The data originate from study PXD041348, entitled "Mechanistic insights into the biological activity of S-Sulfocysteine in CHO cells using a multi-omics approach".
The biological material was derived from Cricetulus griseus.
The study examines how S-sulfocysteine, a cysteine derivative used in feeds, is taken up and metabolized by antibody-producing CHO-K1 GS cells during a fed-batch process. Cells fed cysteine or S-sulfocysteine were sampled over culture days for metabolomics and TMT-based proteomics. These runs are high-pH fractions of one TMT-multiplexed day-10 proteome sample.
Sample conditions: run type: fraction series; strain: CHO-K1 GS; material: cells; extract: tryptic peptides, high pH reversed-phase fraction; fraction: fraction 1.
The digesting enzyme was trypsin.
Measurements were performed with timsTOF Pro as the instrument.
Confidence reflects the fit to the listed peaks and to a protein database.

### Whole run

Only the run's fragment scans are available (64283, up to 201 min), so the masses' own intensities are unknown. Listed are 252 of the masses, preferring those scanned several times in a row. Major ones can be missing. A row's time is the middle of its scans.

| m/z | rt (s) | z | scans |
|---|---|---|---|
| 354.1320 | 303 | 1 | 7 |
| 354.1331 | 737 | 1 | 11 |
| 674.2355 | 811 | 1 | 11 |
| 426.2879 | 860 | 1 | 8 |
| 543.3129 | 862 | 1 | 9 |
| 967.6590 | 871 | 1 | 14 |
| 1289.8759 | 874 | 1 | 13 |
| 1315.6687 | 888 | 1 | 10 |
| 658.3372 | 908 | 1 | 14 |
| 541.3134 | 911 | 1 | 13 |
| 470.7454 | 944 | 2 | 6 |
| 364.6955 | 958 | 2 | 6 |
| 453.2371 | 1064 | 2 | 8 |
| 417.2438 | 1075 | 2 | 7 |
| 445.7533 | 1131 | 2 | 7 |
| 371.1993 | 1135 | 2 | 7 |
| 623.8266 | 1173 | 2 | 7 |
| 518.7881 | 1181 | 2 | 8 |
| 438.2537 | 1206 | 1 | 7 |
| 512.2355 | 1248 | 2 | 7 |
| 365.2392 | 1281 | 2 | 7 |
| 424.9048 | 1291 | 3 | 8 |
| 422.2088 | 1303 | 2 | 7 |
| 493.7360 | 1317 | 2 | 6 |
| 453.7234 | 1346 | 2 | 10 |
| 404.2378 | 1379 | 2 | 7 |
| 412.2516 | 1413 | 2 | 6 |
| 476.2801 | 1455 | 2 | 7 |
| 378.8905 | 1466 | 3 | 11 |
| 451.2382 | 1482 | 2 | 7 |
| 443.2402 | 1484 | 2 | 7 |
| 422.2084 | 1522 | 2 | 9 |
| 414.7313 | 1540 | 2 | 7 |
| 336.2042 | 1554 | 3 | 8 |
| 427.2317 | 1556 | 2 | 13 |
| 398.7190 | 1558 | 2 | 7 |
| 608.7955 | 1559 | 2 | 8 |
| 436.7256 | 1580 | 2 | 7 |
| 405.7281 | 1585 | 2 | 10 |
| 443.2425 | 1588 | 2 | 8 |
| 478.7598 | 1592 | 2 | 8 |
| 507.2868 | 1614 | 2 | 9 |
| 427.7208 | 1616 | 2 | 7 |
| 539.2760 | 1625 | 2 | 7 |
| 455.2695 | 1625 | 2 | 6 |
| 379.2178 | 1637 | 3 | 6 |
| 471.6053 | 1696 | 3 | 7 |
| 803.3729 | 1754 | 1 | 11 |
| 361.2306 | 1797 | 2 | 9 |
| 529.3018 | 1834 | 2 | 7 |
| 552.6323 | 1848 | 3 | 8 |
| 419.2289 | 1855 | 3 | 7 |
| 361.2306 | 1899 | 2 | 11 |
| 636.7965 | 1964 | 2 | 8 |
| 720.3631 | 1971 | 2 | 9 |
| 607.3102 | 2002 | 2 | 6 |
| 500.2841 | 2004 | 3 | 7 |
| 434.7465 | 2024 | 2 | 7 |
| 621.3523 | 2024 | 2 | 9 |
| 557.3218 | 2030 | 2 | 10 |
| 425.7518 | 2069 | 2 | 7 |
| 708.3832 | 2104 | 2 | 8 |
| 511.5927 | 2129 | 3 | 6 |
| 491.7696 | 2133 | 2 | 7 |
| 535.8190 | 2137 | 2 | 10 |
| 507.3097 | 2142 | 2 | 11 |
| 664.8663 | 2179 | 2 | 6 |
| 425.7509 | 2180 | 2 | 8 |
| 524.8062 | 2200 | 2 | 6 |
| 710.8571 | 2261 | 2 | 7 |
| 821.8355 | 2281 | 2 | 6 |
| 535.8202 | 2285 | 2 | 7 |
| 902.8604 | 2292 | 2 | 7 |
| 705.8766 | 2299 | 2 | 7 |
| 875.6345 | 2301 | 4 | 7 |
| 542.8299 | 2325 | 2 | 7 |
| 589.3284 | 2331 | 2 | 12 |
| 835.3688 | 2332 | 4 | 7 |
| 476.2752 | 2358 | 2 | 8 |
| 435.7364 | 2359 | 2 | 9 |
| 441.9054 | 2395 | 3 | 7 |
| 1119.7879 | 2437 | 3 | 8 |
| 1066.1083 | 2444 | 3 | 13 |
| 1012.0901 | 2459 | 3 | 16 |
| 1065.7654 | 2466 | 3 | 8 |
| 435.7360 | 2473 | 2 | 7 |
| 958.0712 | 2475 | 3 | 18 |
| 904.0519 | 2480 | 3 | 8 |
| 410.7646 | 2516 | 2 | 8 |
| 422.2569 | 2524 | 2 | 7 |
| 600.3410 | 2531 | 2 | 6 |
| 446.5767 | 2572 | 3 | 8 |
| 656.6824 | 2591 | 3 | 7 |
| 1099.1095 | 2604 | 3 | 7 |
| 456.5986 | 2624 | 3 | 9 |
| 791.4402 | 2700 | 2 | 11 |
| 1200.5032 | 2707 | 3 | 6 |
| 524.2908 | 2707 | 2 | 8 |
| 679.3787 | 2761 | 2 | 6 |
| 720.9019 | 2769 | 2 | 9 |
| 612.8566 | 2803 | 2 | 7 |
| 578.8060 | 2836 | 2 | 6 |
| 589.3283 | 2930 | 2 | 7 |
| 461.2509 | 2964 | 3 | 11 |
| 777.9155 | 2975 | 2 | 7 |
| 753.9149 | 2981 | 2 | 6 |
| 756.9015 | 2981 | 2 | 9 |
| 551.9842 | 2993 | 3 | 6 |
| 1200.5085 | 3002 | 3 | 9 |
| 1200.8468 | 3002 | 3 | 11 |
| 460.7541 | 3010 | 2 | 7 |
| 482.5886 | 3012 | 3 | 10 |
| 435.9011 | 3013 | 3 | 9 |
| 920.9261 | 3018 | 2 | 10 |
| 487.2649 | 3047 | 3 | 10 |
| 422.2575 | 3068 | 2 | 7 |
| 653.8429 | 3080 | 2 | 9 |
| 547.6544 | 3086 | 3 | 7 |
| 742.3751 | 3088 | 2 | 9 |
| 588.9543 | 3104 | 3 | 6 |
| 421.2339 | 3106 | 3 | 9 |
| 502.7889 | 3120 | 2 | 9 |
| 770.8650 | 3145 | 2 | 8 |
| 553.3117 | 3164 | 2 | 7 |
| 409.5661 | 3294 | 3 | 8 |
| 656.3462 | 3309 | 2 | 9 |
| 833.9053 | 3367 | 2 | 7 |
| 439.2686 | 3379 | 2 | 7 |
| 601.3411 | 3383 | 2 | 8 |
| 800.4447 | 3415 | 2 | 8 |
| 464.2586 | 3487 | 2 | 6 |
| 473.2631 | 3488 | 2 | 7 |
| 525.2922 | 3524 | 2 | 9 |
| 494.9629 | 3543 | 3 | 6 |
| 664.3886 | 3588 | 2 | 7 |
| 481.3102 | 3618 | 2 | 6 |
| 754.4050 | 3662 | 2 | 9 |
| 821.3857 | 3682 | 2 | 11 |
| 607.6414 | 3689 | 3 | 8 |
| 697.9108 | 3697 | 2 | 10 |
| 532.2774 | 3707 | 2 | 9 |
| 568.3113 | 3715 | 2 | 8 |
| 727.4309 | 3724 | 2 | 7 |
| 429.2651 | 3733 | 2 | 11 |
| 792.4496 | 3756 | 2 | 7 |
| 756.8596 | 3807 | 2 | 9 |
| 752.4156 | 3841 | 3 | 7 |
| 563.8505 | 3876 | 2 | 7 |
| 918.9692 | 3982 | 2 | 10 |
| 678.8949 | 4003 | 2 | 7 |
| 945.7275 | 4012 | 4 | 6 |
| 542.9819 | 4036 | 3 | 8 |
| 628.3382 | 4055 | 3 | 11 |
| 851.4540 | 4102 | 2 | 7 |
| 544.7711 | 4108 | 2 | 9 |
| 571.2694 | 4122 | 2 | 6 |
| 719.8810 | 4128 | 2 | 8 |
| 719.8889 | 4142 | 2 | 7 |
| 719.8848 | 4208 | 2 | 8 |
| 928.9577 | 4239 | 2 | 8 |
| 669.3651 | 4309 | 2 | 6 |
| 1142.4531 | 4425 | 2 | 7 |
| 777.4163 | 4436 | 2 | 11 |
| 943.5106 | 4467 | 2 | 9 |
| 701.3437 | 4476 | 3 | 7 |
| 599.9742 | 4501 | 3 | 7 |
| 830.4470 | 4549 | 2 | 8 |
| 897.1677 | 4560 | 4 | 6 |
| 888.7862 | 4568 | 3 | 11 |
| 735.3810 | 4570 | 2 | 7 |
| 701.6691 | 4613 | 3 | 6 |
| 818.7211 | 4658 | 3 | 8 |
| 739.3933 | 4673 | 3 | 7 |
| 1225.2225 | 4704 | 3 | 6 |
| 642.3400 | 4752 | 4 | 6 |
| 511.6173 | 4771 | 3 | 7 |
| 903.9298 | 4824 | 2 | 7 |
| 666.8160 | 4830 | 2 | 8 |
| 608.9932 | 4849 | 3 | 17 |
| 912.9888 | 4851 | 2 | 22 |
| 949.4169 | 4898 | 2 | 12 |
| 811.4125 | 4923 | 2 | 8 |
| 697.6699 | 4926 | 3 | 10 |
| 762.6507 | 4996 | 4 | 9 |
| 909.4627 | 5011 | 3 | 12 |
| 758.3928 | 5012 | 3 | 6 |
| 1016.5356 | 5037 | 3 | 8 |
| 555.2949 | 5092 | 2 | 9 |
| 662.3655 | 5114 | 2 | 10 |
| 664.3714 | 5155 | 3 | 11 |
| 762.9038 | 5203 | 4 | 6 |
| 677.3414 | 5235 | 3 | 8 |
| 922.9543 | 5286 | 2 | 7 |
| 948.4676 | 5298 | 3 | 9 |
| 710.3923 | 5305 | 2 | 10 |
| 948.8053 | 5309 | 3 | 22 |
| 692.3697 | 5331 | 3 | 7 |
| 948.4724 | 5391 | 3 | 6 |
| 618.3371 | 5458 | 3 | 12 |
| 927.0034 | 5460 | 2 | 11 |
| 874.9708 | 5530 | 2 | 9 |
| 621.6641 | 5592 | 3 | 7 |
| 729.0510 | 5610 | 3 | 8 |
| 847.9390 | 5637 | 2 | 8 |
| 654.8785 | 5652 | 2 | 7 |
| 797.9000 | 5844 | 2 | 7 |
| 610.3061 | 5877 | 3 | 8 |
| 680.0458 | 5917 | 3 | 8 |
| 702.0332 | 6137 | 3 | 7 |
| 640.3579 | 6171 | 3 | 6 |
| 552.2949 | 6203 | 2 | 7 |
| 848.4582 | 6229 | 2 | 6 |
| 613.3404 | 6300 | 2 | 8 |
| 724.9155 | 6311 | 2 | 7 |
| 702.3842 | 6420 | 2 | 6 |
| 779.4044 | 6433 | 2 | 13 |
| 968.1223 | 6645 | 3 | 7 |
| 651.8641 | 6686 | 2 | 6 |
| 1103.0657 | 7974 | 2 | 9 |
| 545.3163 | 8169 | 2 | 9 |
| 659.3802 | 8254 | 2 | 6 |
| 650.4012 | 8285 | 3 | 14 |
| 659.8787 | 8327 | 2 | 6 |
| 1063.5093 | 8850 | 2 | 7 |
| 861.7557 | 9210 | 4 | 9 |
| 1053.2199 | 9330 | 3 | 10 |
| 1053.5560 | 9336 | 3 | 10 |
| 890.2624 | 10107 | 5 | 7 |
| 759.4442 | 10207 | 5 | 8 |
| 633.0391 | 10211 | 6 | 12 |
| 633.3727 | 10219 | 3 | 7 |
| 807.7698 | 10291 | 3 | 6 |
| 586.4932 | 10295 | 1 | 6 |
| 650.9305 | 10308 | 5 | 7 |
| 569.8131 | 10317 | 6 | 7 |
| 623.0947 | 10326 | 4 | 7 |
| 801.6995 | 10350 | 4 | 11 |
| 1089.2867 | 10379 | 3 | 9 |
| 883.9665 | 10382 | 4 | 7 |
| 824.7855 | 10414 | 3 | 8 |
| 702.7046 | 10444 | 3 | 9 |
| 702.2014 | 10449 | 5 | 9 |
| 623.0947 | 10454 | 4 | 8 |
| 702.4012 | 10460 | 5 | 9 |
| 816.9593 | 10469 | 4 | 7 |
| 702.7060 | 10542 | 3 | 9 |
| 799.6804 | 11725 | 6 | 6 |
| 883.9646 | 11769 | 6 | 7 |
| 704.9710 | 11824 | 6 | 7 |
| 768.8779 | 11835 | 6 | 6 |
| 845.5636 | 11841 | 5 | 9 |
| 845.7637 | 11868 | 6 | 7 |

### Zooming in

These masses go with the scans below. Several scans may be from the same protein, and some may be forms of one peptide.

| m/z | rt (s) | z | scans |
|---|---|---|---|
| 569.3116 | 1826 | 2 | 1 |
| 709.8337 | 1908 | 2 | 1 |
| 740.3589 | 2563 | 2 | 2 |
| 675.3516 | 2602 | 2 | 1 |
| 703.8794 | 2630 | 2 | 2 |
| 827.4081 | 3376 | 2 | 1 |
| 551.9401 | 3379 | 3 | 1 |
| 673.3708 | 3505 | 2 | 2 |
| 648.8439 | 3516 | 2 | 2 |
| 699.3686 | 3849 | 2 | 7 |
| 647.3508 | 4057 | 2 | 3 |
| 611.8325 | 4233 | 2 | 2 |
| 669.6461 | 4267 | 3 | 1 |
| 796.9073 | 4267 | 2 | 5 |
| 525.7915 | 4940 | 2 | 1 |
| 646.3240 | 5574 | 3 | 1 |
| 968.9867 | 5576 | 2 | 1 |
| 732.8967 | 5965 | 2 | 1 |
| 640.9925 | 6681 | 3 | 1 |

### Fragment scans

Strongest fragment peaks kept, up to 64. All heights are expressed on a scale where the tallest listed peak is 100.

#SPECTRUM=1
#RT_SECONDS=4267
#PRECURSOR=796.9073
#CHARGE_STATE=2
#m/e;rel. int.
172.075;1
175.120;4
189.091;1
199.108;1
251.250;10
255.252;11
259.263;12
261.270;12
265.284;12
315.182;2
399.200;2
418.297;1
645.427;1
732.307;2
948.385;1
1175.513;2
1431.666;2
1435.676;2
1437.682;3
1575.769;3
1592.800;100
Assigned peaks:
175.120: y1
418.297: b1
645.427: b3
732.307: y6
948.385: y8
1175.513: y10
1592.800: precursor
Hits:
- [TMTpro]-INISEGNC[Carbamidomethyl]PER	90%

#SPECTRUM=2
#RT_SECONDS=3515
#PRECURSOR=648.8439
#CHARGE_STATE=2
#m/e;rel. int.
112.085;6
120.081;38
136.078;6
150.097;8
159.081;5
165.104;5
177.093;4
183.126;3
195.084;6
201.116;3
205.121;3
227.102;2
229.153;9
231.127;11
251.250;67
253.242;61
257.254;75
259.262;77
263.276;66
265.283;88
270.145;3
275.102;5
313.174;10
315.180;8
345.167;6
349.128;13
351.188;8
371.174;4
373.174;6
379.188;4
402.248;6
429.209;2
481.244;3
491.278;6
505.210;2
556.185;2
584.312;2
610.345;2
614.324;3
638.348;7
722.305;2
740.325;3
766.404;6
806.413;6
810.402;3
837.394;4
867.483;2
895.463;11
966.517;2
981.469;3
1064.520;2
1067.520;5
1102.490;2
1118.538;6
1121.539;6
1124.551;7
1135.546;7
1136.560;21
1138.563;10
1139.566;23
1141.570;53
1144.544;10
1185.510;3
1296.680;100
Assigned peaks:
120.081: immonium F
402.248: y3
491.278: b2
610.345: a3
638.348: b3
766.404: b4
806.413: y6
895.463: b5
1296.680: precursor
Hits:
- [TMTpro]-GEFQEVQR	90%

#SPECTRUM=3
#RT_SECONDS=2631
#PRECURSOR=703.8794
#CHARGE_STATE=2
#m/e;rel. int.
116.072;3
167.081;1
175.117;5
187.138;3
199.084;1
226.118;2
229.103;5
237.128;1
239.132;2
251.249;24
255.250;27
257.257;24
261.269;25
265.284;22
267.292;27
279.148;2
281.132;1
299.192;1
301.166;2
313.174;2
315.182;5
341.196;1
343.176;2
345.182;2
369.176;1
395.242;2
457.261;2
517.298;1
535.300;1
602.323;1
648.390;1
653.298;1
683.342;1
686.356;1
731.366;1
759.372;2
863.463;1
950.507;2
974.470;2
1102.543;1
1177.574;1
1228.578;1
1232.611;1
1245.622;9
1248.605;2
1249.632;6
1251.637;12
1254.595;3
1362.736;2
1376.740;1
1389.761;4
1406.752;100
Assigned peaks:
175.117: y1
343.176: y3-17
517.298: b2-18
535.300: b2
648.390: b3
759.372: y7
863.463: b5
950.507: b6
1406.752: precursor
Hits:
- [TMTpro]-ETLSQSPQGR	70%
- anything else	30%

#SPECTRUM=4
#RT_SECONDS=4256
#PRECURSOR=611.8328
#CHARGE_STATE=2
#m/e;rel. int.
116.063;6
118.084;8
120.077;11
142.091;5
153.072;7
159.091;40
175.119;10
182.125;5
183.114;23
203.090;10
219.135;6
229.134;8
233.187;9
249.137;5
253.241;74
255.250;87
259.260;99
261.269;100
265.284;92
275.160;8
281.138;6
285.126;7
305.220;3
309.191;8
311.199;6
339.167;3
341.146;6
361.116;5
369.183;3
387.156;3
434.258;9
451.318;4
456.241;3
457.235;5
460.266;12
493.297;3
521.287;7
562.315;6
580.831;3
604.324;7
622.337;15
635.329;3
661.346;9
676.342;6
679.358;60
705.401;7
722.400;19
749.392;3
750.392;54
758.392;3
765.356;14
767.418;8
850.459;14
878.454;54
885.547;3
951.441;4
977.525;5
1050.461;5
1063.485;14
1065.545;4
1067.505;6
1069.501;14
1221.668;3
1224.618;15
Assigned peaks:
118.084: y1
434.258: b1
456.241: y4-17
493.297: a2
521.287: b2
604.324: b3-18
622.337: b3
661.346: b4-18
679.358: b4
722.400: a5
750.392: b5
850.459: a6
878.454: b6
977.525: b7
Hits:
- [TMTpro]-ESTGAQVQV	99%

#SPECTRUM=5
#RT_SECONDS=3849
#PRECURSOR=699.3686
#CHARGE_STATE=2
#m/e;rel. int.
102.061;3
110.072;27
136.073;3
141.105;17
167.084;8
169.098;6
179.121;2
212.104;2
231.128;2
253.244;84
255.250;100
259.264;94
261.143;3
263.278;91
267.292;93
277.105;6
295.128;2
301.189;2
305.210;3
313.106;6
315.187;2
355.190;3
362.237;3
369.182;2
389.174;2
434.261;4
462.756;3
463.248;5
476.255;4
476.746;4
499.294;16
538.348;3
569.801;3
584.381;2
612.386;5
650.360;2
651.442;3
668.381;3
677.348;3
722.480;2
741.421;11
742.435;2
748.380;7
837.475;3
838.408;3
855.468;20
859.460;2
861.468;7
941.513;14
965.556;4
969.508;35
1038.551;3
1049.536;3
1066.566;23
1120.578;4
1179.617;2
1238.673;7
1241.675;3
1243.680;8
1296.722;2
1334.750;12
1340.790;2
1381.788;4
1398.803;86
Assigned peaks:
110.072: immonium H
261.143: y2
362.237: b1
476.255: b6-18^2
476.746: b6-17^2
499.294: b2
584.381: a3
612.386: b3
741.421: b4
855.468: b5
941.513: a6
969.508: b6
1049.536: b7-17
1066.566: b7
1120.578: b8-17
Hits:
- [TMTpro]-GHLENNPALE	99%

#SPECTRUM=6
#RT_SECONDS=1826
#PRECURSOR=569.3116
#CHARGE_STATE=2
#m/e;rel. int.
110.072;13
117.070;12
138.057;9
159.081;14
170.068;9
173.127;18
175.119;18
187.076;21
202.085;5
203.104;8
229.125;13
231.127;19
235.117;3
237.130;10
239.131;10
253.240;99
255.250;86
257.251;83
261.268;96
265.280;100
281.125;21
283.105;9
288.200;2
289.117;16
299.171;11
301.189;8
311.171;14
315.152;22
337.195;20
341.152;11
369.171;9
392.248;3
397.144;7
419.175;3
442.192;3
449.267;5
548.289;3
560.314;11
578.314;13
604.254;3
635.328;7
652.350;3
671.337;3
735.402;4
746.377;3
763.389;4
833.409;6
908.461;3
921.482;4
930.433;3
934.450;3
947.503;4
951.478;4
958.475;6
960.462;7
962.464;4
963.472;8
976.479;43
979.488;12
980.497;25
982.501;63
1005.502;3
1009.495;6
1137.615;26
Assigned peaks:
175.119: y1
288.200: y2
392.248: b1
449.267: b2
560.314: y5
578.314: b3
635.328: b4
671.337: y6-18
746.377: y7
763.389: b5
1137.615: precursor
Hits:
- [TMTpro]-SGEGQSLR	85%
- anything else	15%

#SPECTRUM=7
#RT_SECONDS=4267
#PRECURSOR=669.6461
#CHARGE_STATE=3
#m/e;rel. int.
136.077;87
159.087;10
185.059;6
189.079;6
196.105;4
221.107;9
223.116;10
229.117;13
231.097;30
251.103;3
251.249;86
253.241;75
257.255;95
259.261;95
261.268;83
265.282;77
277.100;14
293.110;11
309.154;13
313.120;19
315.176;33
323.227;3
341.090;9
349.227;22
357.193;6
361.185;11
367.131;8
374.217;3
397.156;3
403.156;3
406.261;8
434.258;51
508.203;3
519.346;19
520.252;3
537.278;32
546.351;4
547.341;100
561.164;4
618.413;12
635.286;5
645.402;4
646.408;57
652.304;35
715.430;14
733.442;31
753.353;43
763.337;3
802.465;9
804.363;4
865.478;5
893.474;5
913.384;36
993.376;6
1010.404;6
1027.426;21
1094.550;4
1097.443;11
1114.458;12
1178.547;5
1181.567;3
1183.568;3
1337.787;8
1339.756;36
Assigned peaks:
136.077: immonium Y
374.217: y3
406.261: a1
434.258: b1
508.203: int(TDYQ)
519.346: a2
520.252: y4-17
537.278: y4
547.341: b2
618.413: a3
646.408: b3
652.304: y5
715.430: b4-18
733.442: b4
753.353: y6
865.478: a5
893.474: b5
913.384: y7
1010.404: y8-17
1027.426: y8
1094.550: b7
1114.458: y9
Hits:
- [TMTpro]-ELVSC[Carbamidomethyl]SNC[Carbamidomethyl]TDYQAR	99%

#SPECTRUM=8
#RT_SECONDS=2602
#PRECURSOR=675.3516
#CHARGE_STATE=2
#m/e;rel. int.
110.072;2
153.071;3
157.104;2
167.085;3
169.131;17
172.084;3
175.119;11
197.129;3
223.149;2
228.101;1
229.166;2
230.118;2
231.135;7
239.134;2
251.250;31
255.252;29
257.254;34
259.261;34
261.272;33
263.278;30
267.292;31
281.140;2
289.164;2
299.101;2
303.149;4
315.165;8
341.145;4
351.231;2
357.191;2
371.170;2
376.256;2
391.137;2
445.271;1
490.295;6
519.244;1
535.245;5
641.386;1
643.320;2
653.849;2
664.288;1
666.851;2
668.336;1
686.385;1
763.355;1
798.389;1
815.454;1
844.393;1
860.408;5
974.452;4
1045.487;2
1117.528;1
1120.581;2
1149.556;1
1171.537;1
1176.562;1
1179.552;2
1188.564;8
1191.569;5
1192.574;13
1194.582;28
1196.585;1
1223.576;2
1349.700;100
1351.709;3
Assigned peaks:
175.119: y1
490.295: b2
535.245: y5
664.288: y6
763.355: y7
815.454: b5
860.408: y8
974.452: y9
1349.700: precursor
Hits:
- [TMTpro]-ANPVEGSTDR	90%

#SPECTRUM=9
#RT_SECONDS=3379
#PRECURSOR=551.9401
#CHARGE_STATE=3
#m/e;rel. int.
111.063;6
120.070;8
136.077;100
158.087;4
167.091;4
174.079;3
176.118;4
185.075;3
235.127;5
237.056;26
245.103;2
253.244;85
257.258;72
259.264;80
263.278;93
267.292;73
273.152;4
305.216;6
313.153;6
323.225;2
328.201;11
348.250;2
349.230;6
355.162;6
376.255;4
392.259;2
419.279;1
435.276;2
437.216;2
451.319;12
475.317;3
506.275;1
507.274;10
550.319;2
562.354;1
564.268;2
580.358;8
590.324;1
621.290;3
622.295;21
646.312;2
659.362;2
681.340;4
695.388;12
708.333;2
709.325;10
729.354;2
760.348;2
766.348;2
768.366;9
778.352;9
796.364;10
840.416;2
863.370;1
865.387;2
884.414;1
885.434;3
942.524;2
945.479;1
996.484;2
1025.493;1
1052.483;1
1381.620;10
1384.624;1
Assigned peaks:
136.077: immonium Y
451.319: y1
507.274: b2
562.354: y2-18
580.358: y2
622.295: b3
695.388: y3
709.325: b4
768.366: a5
778.352: b5-18
796.364: b5
945.479: y5
Hits:
- [TMTpro]-SDDSSYDEK[TMTpro]	99%

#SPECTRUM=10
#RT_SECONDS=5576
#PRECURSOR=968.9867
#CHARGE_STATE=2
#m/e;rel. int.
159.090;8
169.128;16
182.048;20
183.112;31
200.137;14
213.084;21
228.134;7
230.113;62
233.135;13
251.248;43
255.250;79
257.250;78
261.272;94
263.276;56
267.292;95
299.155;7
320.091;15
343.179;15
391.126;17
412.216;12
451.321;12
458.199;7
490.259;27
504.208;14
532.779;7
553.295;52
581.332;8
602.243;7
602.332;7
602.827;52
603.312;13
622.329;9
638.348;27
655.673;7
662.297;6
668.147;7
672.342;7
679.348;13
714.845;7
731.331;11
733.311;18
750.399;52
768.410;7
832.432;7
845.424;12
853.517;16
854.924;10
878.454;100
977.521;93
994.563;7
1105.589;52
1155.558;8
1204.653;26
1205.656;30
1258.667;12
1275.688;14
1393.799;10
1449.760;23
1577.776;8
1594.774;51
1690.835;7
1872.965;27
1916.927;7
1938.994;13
Against scan 4, the neutral mass is about 714.31 Da heavier. The peaks in common include that scan's b3, b4, b5, b6 and b7.
Assigned peaks:
213.084: y2-17
228.134: int(VAG)
230.113: y2
320.091: int(GDM[Oxidation])
391.126: int(AGDM[Oxidation])
622.329: b3
679.348: b4
733.311: y7
750.399: b5
878.454: b6
977.521: b7
1105.589: b8
1204.653: b9
1205.656: b9 M+1
1258.667: b10-17
1275.688: b10
1594.774: b13
1690.835: b14-17
Hits:
- [TMTpro]-ESTGAQVQVAGDM[Oxidation]LPN	99%

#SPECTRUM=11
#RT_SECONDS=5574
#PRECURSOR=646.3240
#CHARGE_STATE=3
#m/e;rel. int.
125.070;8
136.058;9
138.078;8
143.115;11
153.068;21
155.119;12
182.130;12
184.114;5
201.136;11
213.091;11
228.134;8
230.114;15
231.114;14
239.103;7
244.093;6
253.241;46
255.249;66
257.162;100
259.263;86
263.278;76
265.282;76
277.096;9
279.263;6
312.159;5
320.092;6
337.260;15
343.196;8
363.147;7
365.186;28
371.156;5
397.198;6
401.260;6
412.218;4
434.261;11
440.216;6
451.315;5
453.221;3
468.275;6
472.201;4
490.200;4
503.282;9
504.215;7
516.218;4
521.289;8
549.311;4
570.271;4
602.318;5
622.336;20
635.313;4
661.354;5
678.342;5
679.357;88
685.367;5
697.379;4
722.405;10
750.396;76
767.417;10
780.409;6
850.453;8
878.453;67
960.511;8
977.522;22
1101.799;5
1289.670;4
Same neutral mass as scan 10, in a different charge state and at about the same time. The peaks in common include that scan's b3, b4, b5, b6, b7 and y2.
Assigned peaks:
228.134: int(VAG)
230.114: y2
244.093: int(AGD)
320.092: int(GDM[Oxidation])
343.196: y3
434.261: b1
503.282: b2-18
521.289: b2
622.336: b3
661.354: b4-18
679.357: b4
722.405: a5
750.396: b5
850.453: a6
878.453: b6
977.522: b7
Hits:
- [TMTpro]-ESTGAQVQVAGDM[Oxidation]LPN	99%

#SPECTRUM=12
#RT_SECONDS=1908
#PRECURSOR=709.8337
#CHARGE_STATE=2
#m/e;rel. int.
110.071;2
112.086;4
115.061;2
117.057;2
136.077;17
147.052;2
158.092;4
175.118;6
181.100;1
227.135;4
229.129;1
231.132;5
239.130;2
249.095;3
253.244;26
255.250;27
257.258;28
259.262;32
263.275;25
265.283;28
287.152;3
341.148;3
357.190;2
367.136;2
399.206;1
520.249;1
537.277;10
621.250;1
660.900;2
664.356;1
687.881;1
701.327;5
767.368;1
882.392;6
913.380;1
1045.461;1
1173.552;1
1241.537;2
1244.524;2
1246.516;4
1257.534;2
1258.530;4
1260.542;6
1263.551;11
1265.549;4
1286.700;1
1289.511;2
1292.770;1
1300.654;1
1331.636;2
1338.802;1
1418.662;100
Assigned peaks:
112.086: immonium R-17
136.077: immonium Y
158.092: y1-17
175.118: y1
229.129: y2-17
357.190: y3-17
520.249: y4-17
537.277: y4
701.327: precursor-17^2
767.368: b4
882.392: b5
913.380: y7
1045.461: b6
1418.662: precursor
Hits:
- [TMTpro]-SNC[Carbamidomethyl]TDYQAR	85%
- anything else	15%

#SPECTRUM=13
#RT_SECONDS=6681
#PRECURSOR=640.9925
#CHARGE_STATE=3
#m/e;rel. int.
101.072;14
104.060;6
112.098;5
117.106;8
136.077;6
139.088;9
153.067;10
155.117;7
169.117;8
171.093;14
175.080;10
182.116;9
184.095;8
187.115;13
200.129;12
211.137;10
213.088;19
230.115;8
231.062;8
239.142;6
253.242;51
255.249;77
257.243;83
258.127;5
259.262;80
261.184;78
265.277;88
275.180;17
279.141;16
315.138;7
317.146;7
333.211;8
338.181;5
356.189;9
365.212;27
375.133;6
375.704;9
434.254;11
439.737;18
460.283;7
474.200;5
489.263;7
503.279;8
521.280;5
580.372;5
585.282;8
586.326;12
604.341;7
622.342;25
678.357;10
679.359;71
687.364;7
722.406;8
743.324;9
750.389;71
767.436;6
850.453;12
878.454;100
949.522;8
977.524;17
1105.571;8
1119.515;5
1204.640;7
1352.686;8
Relative to scan 11, this peptide measures about 15.99 Da lighter. The peaks in common include that scan's b1, b2, b3, b4, b5, b6, b7 and y2.
Assigned peaks:
101.072: immonium Q
213.088: y2-17
230.115: y2
317.146: int(STGA)
356.189: int(QVQ)
375.133: int(AGDM)
434.254: b1
503.279: b2-18
521.280: b2
622.342: b3
679.359: b4
750.389: b5
850.453: a6
878.454: b6
949.522: a7
977.524: b7
1105.571: b8
1204.640: b9
Hits:
- [TMTpro]-ESTGAQVQVAGDMLPN	99%

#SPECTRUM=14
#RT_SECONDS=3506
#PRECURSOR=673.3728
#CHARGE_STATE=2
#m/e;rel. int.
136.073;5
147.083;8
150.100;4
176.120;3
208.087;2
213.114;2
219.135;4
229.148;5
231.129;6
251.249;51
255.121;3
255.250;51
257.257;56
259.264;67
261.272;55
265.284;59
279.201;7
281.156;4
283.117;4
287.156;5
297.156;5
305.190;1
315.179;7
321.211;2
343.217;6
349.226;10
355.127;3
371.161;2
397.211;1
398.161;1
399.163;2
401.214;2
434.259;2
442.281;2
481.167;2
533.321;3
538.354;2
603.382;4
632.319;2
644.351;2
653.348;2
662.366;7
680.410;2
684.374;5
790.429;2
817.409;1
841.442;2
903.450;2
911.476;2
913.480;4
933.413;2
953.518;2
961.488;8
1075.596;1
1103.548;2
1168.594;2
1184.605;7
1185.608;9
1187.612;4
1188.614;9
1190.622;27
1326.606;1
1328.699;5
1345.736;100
Assigned peaks:
434.259: b1
442.281: y4
533.321: b2
644.351: b3-18
662.366: b3
684.374: y6
790.429: b4
961.488: b6
1345.736: precursor
Hits:
- [TMTpro]-EVEQNGIPR	90%

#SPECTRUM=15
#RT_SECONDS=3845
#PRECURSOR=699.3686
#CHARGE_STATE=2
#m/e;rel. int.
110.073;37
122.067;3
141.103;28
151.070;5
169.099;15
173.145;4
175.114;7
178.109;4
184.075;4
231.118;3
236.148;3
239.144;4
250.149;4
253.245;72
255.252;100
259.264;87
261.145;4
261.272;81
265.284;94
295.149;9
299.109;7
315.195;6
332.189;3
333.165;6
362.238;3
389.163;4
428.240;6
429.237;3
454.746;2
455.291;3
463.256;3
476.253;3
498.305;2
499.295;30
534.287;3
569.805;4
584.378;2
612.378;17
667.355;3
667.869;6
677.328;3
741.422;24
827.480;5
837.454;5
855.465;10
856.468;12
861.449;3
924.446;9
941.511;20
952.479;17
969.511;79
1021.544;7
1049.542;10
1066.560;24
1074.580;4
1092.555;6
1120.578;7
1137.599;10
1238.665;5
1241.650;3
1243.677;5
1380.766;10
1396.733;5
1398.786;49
Same precursor as scan 5 and at about the same time. The peaks in common include that scan's b1, b2, b3, b4, b5, b6, b7 and y2.
Assigned peaks:
110.073: immonium H
261.145: y2
362.238: b1
428.240: b5^2
429.237: y4
476.253: b6-18^2
499.295: b2
584.378: a3
612.378: b3
741.422: b4
837.454: b5-18
855.465: b5
941.511: a6
952.479: b6-17
969.511: b6
1049.542: b7-17
1066.560: b7
1120.578: b8-17
1137.599: b8
Hits:
- [TMTpro]-GHLENNPALE	99%

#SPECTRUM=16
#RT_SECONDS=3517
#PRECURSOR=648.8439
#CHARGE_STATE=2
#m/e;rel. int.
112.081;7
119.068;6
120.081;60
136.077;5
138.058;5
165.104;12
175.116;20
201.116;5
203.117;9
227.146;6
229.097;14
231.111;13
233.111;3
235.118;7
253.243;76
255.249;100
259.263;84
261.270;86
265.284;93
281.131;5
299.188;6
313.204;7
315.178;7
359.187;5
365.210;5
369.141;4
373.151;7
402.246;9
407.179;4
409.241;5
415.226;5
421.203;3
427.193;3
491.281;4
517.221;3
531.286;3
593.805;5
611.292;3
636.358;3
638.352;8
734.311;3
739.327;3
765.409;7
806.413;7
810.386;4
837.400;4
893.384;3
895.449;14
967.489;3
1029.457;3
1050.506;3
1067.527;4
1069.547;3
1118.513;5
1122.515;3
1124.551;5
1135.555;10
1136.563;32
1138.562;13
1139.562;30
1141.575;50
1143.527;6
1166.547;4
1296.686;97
The same precursor as scan 2 and at about the same time. Shared peaks include that scan's b2, b3, b5, y3 and y6.
Assigned peaks:
120.081: immonium F
175.116: y1
402.246: y3
491.281: b2
531.286: y4
638.352: b3
806.413: y6
895.449: b5
1296.686: precursor
Hits:
- [TMTpro]-GEFQEVQR	90%

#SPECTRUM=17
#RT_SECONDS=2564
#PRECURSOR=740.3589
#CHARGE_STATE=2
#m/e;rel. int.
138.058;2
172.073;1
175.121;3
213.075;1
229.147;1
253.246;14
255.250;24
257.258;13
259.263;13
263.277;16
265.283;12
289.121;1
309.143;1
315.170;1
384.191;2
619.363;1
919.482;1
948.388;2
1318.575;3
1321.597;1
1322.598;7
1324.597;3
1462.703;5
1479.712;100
Assigned peaks:
175.121: y1
384.191: y3-17
619.363: b3
919.482: b6
948.388: y8
1479.712: precursor
Hits:
- [TMTpro]-NISEGNC[Carbamidomethyl]PER	80%
- anything else	20%

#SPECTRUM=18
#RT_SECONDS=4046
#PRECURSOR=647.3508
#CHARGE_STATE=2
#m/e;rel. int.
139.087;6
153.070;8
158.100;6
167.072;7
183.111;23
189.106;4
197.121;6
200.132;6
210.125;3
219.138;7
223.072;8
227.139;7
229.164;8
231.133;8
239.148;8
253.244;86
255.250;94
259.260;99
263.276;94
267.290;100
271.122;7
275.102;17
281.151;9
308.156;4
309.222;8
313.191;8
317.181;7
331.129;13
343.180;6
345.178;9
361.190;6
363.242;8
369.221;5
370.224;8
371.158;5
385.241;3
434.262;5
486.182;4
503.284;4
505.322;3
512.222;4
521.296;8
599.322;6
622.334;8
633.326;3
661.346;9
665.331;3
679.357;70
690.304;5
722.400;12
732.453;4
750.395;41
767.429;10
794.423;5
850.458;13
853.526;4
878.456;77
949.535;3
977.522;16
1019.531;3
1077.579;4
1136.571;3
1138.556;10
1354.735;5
Relative to scan 4, the neutral mass is about 71.04 Da heavier. The peaks in common include scan 4's b1, b2, b3, b4, b5, b6 and b7.
Assigned peaks:
317.181: y3
434.262: b1
503.284: b2-18
521.296: b2
622.334: b3
661.346: b4-18
679.357: b4
722.400: a5
750.395: b5
850.458: a6
878.456: b6
977.522: b7
Hits:
- [TMTpro]-ESTGAQVQVA	99%

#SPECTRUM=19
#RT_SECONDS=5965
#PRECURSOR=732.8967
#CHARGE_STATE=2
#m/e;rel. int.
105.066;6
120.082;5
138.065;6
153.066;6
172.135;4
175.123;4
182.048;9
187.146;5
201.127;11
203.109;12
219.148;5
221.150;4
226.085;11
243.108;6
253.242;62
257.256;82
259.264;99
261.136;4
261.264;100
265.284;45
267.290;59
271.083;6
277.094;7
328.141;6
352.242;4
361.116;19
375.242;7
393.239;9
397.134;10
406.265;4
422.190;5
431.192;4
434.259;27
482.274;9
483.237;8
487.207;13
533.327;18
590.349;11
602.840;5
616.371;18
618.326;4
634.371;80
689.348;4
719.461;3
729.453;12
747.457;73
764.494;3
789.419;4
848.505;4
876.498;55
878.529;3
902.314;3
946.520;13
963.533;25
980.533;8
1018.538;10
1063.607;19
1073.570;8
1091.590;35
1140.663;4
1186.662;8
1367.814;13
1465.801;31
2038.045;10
Assigned peaks:
243.108: y2-18
406.265: a1
434.259: b1
533.327: b2
634.371: b3
719.461: a4
729.453: b4-18
747.457: b4
848.505: a5
876.498: b5
963.533: b6
1073.570: b7-18
1091.590: b7
1186.662: b8-18
Hits:
- [TMTpro]-EVTLESQLQN	99%

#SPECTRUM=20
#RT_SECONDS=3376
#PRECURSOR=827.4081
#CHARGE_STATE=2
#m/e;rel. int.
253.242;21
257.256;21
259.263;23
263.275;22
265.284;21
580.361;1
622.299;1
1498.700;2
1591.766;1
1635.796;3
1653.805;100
Assigned peaks:
580.361: y2
622.299: b3
1653.805: precursor
Hits:
- [TMTpro]-SDDSSYDEK[TMTpro]	90%

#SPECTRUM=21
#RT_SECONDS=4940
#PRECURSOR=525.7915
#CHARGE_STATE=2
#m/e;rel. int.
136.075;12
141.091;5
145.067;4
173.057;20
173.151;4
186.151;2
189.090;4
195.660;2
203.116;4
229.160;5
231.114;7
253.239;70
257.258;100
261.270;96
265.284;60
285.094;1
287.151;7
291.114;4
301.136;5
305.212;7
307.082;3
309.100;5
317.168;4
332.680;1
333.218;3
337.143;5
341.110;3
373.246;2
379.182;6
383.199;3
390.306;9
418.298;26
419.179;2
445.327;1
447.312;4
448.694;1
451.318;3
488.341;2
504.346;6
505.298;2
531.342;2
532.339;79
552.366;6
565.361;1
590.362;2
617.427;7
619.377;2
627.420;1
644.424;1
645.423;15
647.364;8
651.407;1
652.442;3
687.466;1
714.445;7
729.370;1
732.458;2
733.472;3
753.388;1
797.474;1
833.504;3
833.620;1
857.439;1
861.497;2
Assigned peaks:
173.057: y2-17
305.212: tag ion
390.306: a1
418.298: b1
504.346: a2
532.339: b2
617.427: a3
645.423: b3
714.445: b4-18
732.458: b4
833.504: a5
861.497: b5
Hits:
- [TMTpro]-INISEGN	90%

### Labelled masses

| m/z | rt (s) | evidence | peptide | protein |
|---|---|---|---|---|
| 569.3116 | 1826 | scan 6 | [TMTpro]-SGEGQSLR | Ufd1 |
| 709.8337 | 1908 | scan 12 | [TMTpro]-SNC[Carbamidomethyl]TDYQAR | SARS1 |
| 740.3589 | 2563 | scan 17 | [TMTpro]-NISEGNC[Carbamidomethyl]PER (uncertain) | Pcbp1, if the peptide is right |
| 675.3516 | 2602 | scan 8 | [TMTpro]-ANPVEGSTDR | a variant or close relative of Pcbp1 |
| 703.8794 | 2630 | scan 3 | [TMTpro]-ETLSQSPQGR (uncertain) | Pcbp1, if the peptide is right |
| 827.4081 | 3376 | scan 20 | [TMTpro]-SDDSSYDEK[TMTpro] | SARS1 |
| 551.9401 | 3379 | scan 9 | [TMTpro]-SDDSSYDEK[TMTpro] | SARS1 |
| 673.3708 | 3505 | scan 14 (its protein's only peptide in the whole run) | [TMTpro]-EVEQNGIPR | Tmcc1 (rests on one peptide) |
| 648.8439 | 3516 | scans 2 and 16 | [TMTpro]-GEFQEVQR | Tbl2 |
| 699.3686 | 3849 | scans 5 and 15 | [TMTpro]-GHLENNPALE | Large ribosomal subunit protein uL10 (A0A9J7J9N0) |
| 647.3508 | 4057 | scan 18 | [TMTpro]-ESTGAQVQVA | Pcbp1 |
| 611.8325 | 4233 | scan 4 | [TMTpro]-ESTGAQVQV | Pcbp1 |
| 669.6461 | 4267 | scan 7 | [TMTpro]-ELVSC[Carbamidomethyl]SNC[Carbamidomethyl]TDYQAR | SARS1 |
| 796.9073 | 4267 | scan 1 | [TMTpro]-INISEGNC[Carbamidomethyl]PER | Pcbp1 |
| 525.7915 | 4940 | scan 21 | [TMTpro]-INISEGN | Pcbp1 |
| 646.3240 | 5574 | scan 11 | [TMTpro]-ESTGAQVQVAGDM[Oxidation]LPN | Pcbp1 |
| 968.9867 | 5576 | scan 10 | [TMTpro]-ESTGAQVQVAGDM[Oxidation]LPN | Pcbp1 |
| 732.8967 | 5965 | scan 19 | [TMTpro]-EVTLESQLQN | SARS1 |
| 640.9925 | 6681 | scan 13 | [TMTpro]-ESTGAQVQVAGDMLPN | Pcbp1 |

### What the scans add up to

- Scans 1, 4, 8, 10, 11, 13, 18 and 21: 6 peptides of Poly(rC)-binding protein 1 (Pcbp1, G3HXL1) or of its close relatives. Scans 3 and 17 may belong here too.
- Scans 7, 9, 12, 19 and 20: 4 peptides of Serine--tRNA ligase, cytoplasmic (SARS1, P26636). These scans cover residues 258-266, 391-404 and 497-506 of its 512 residues.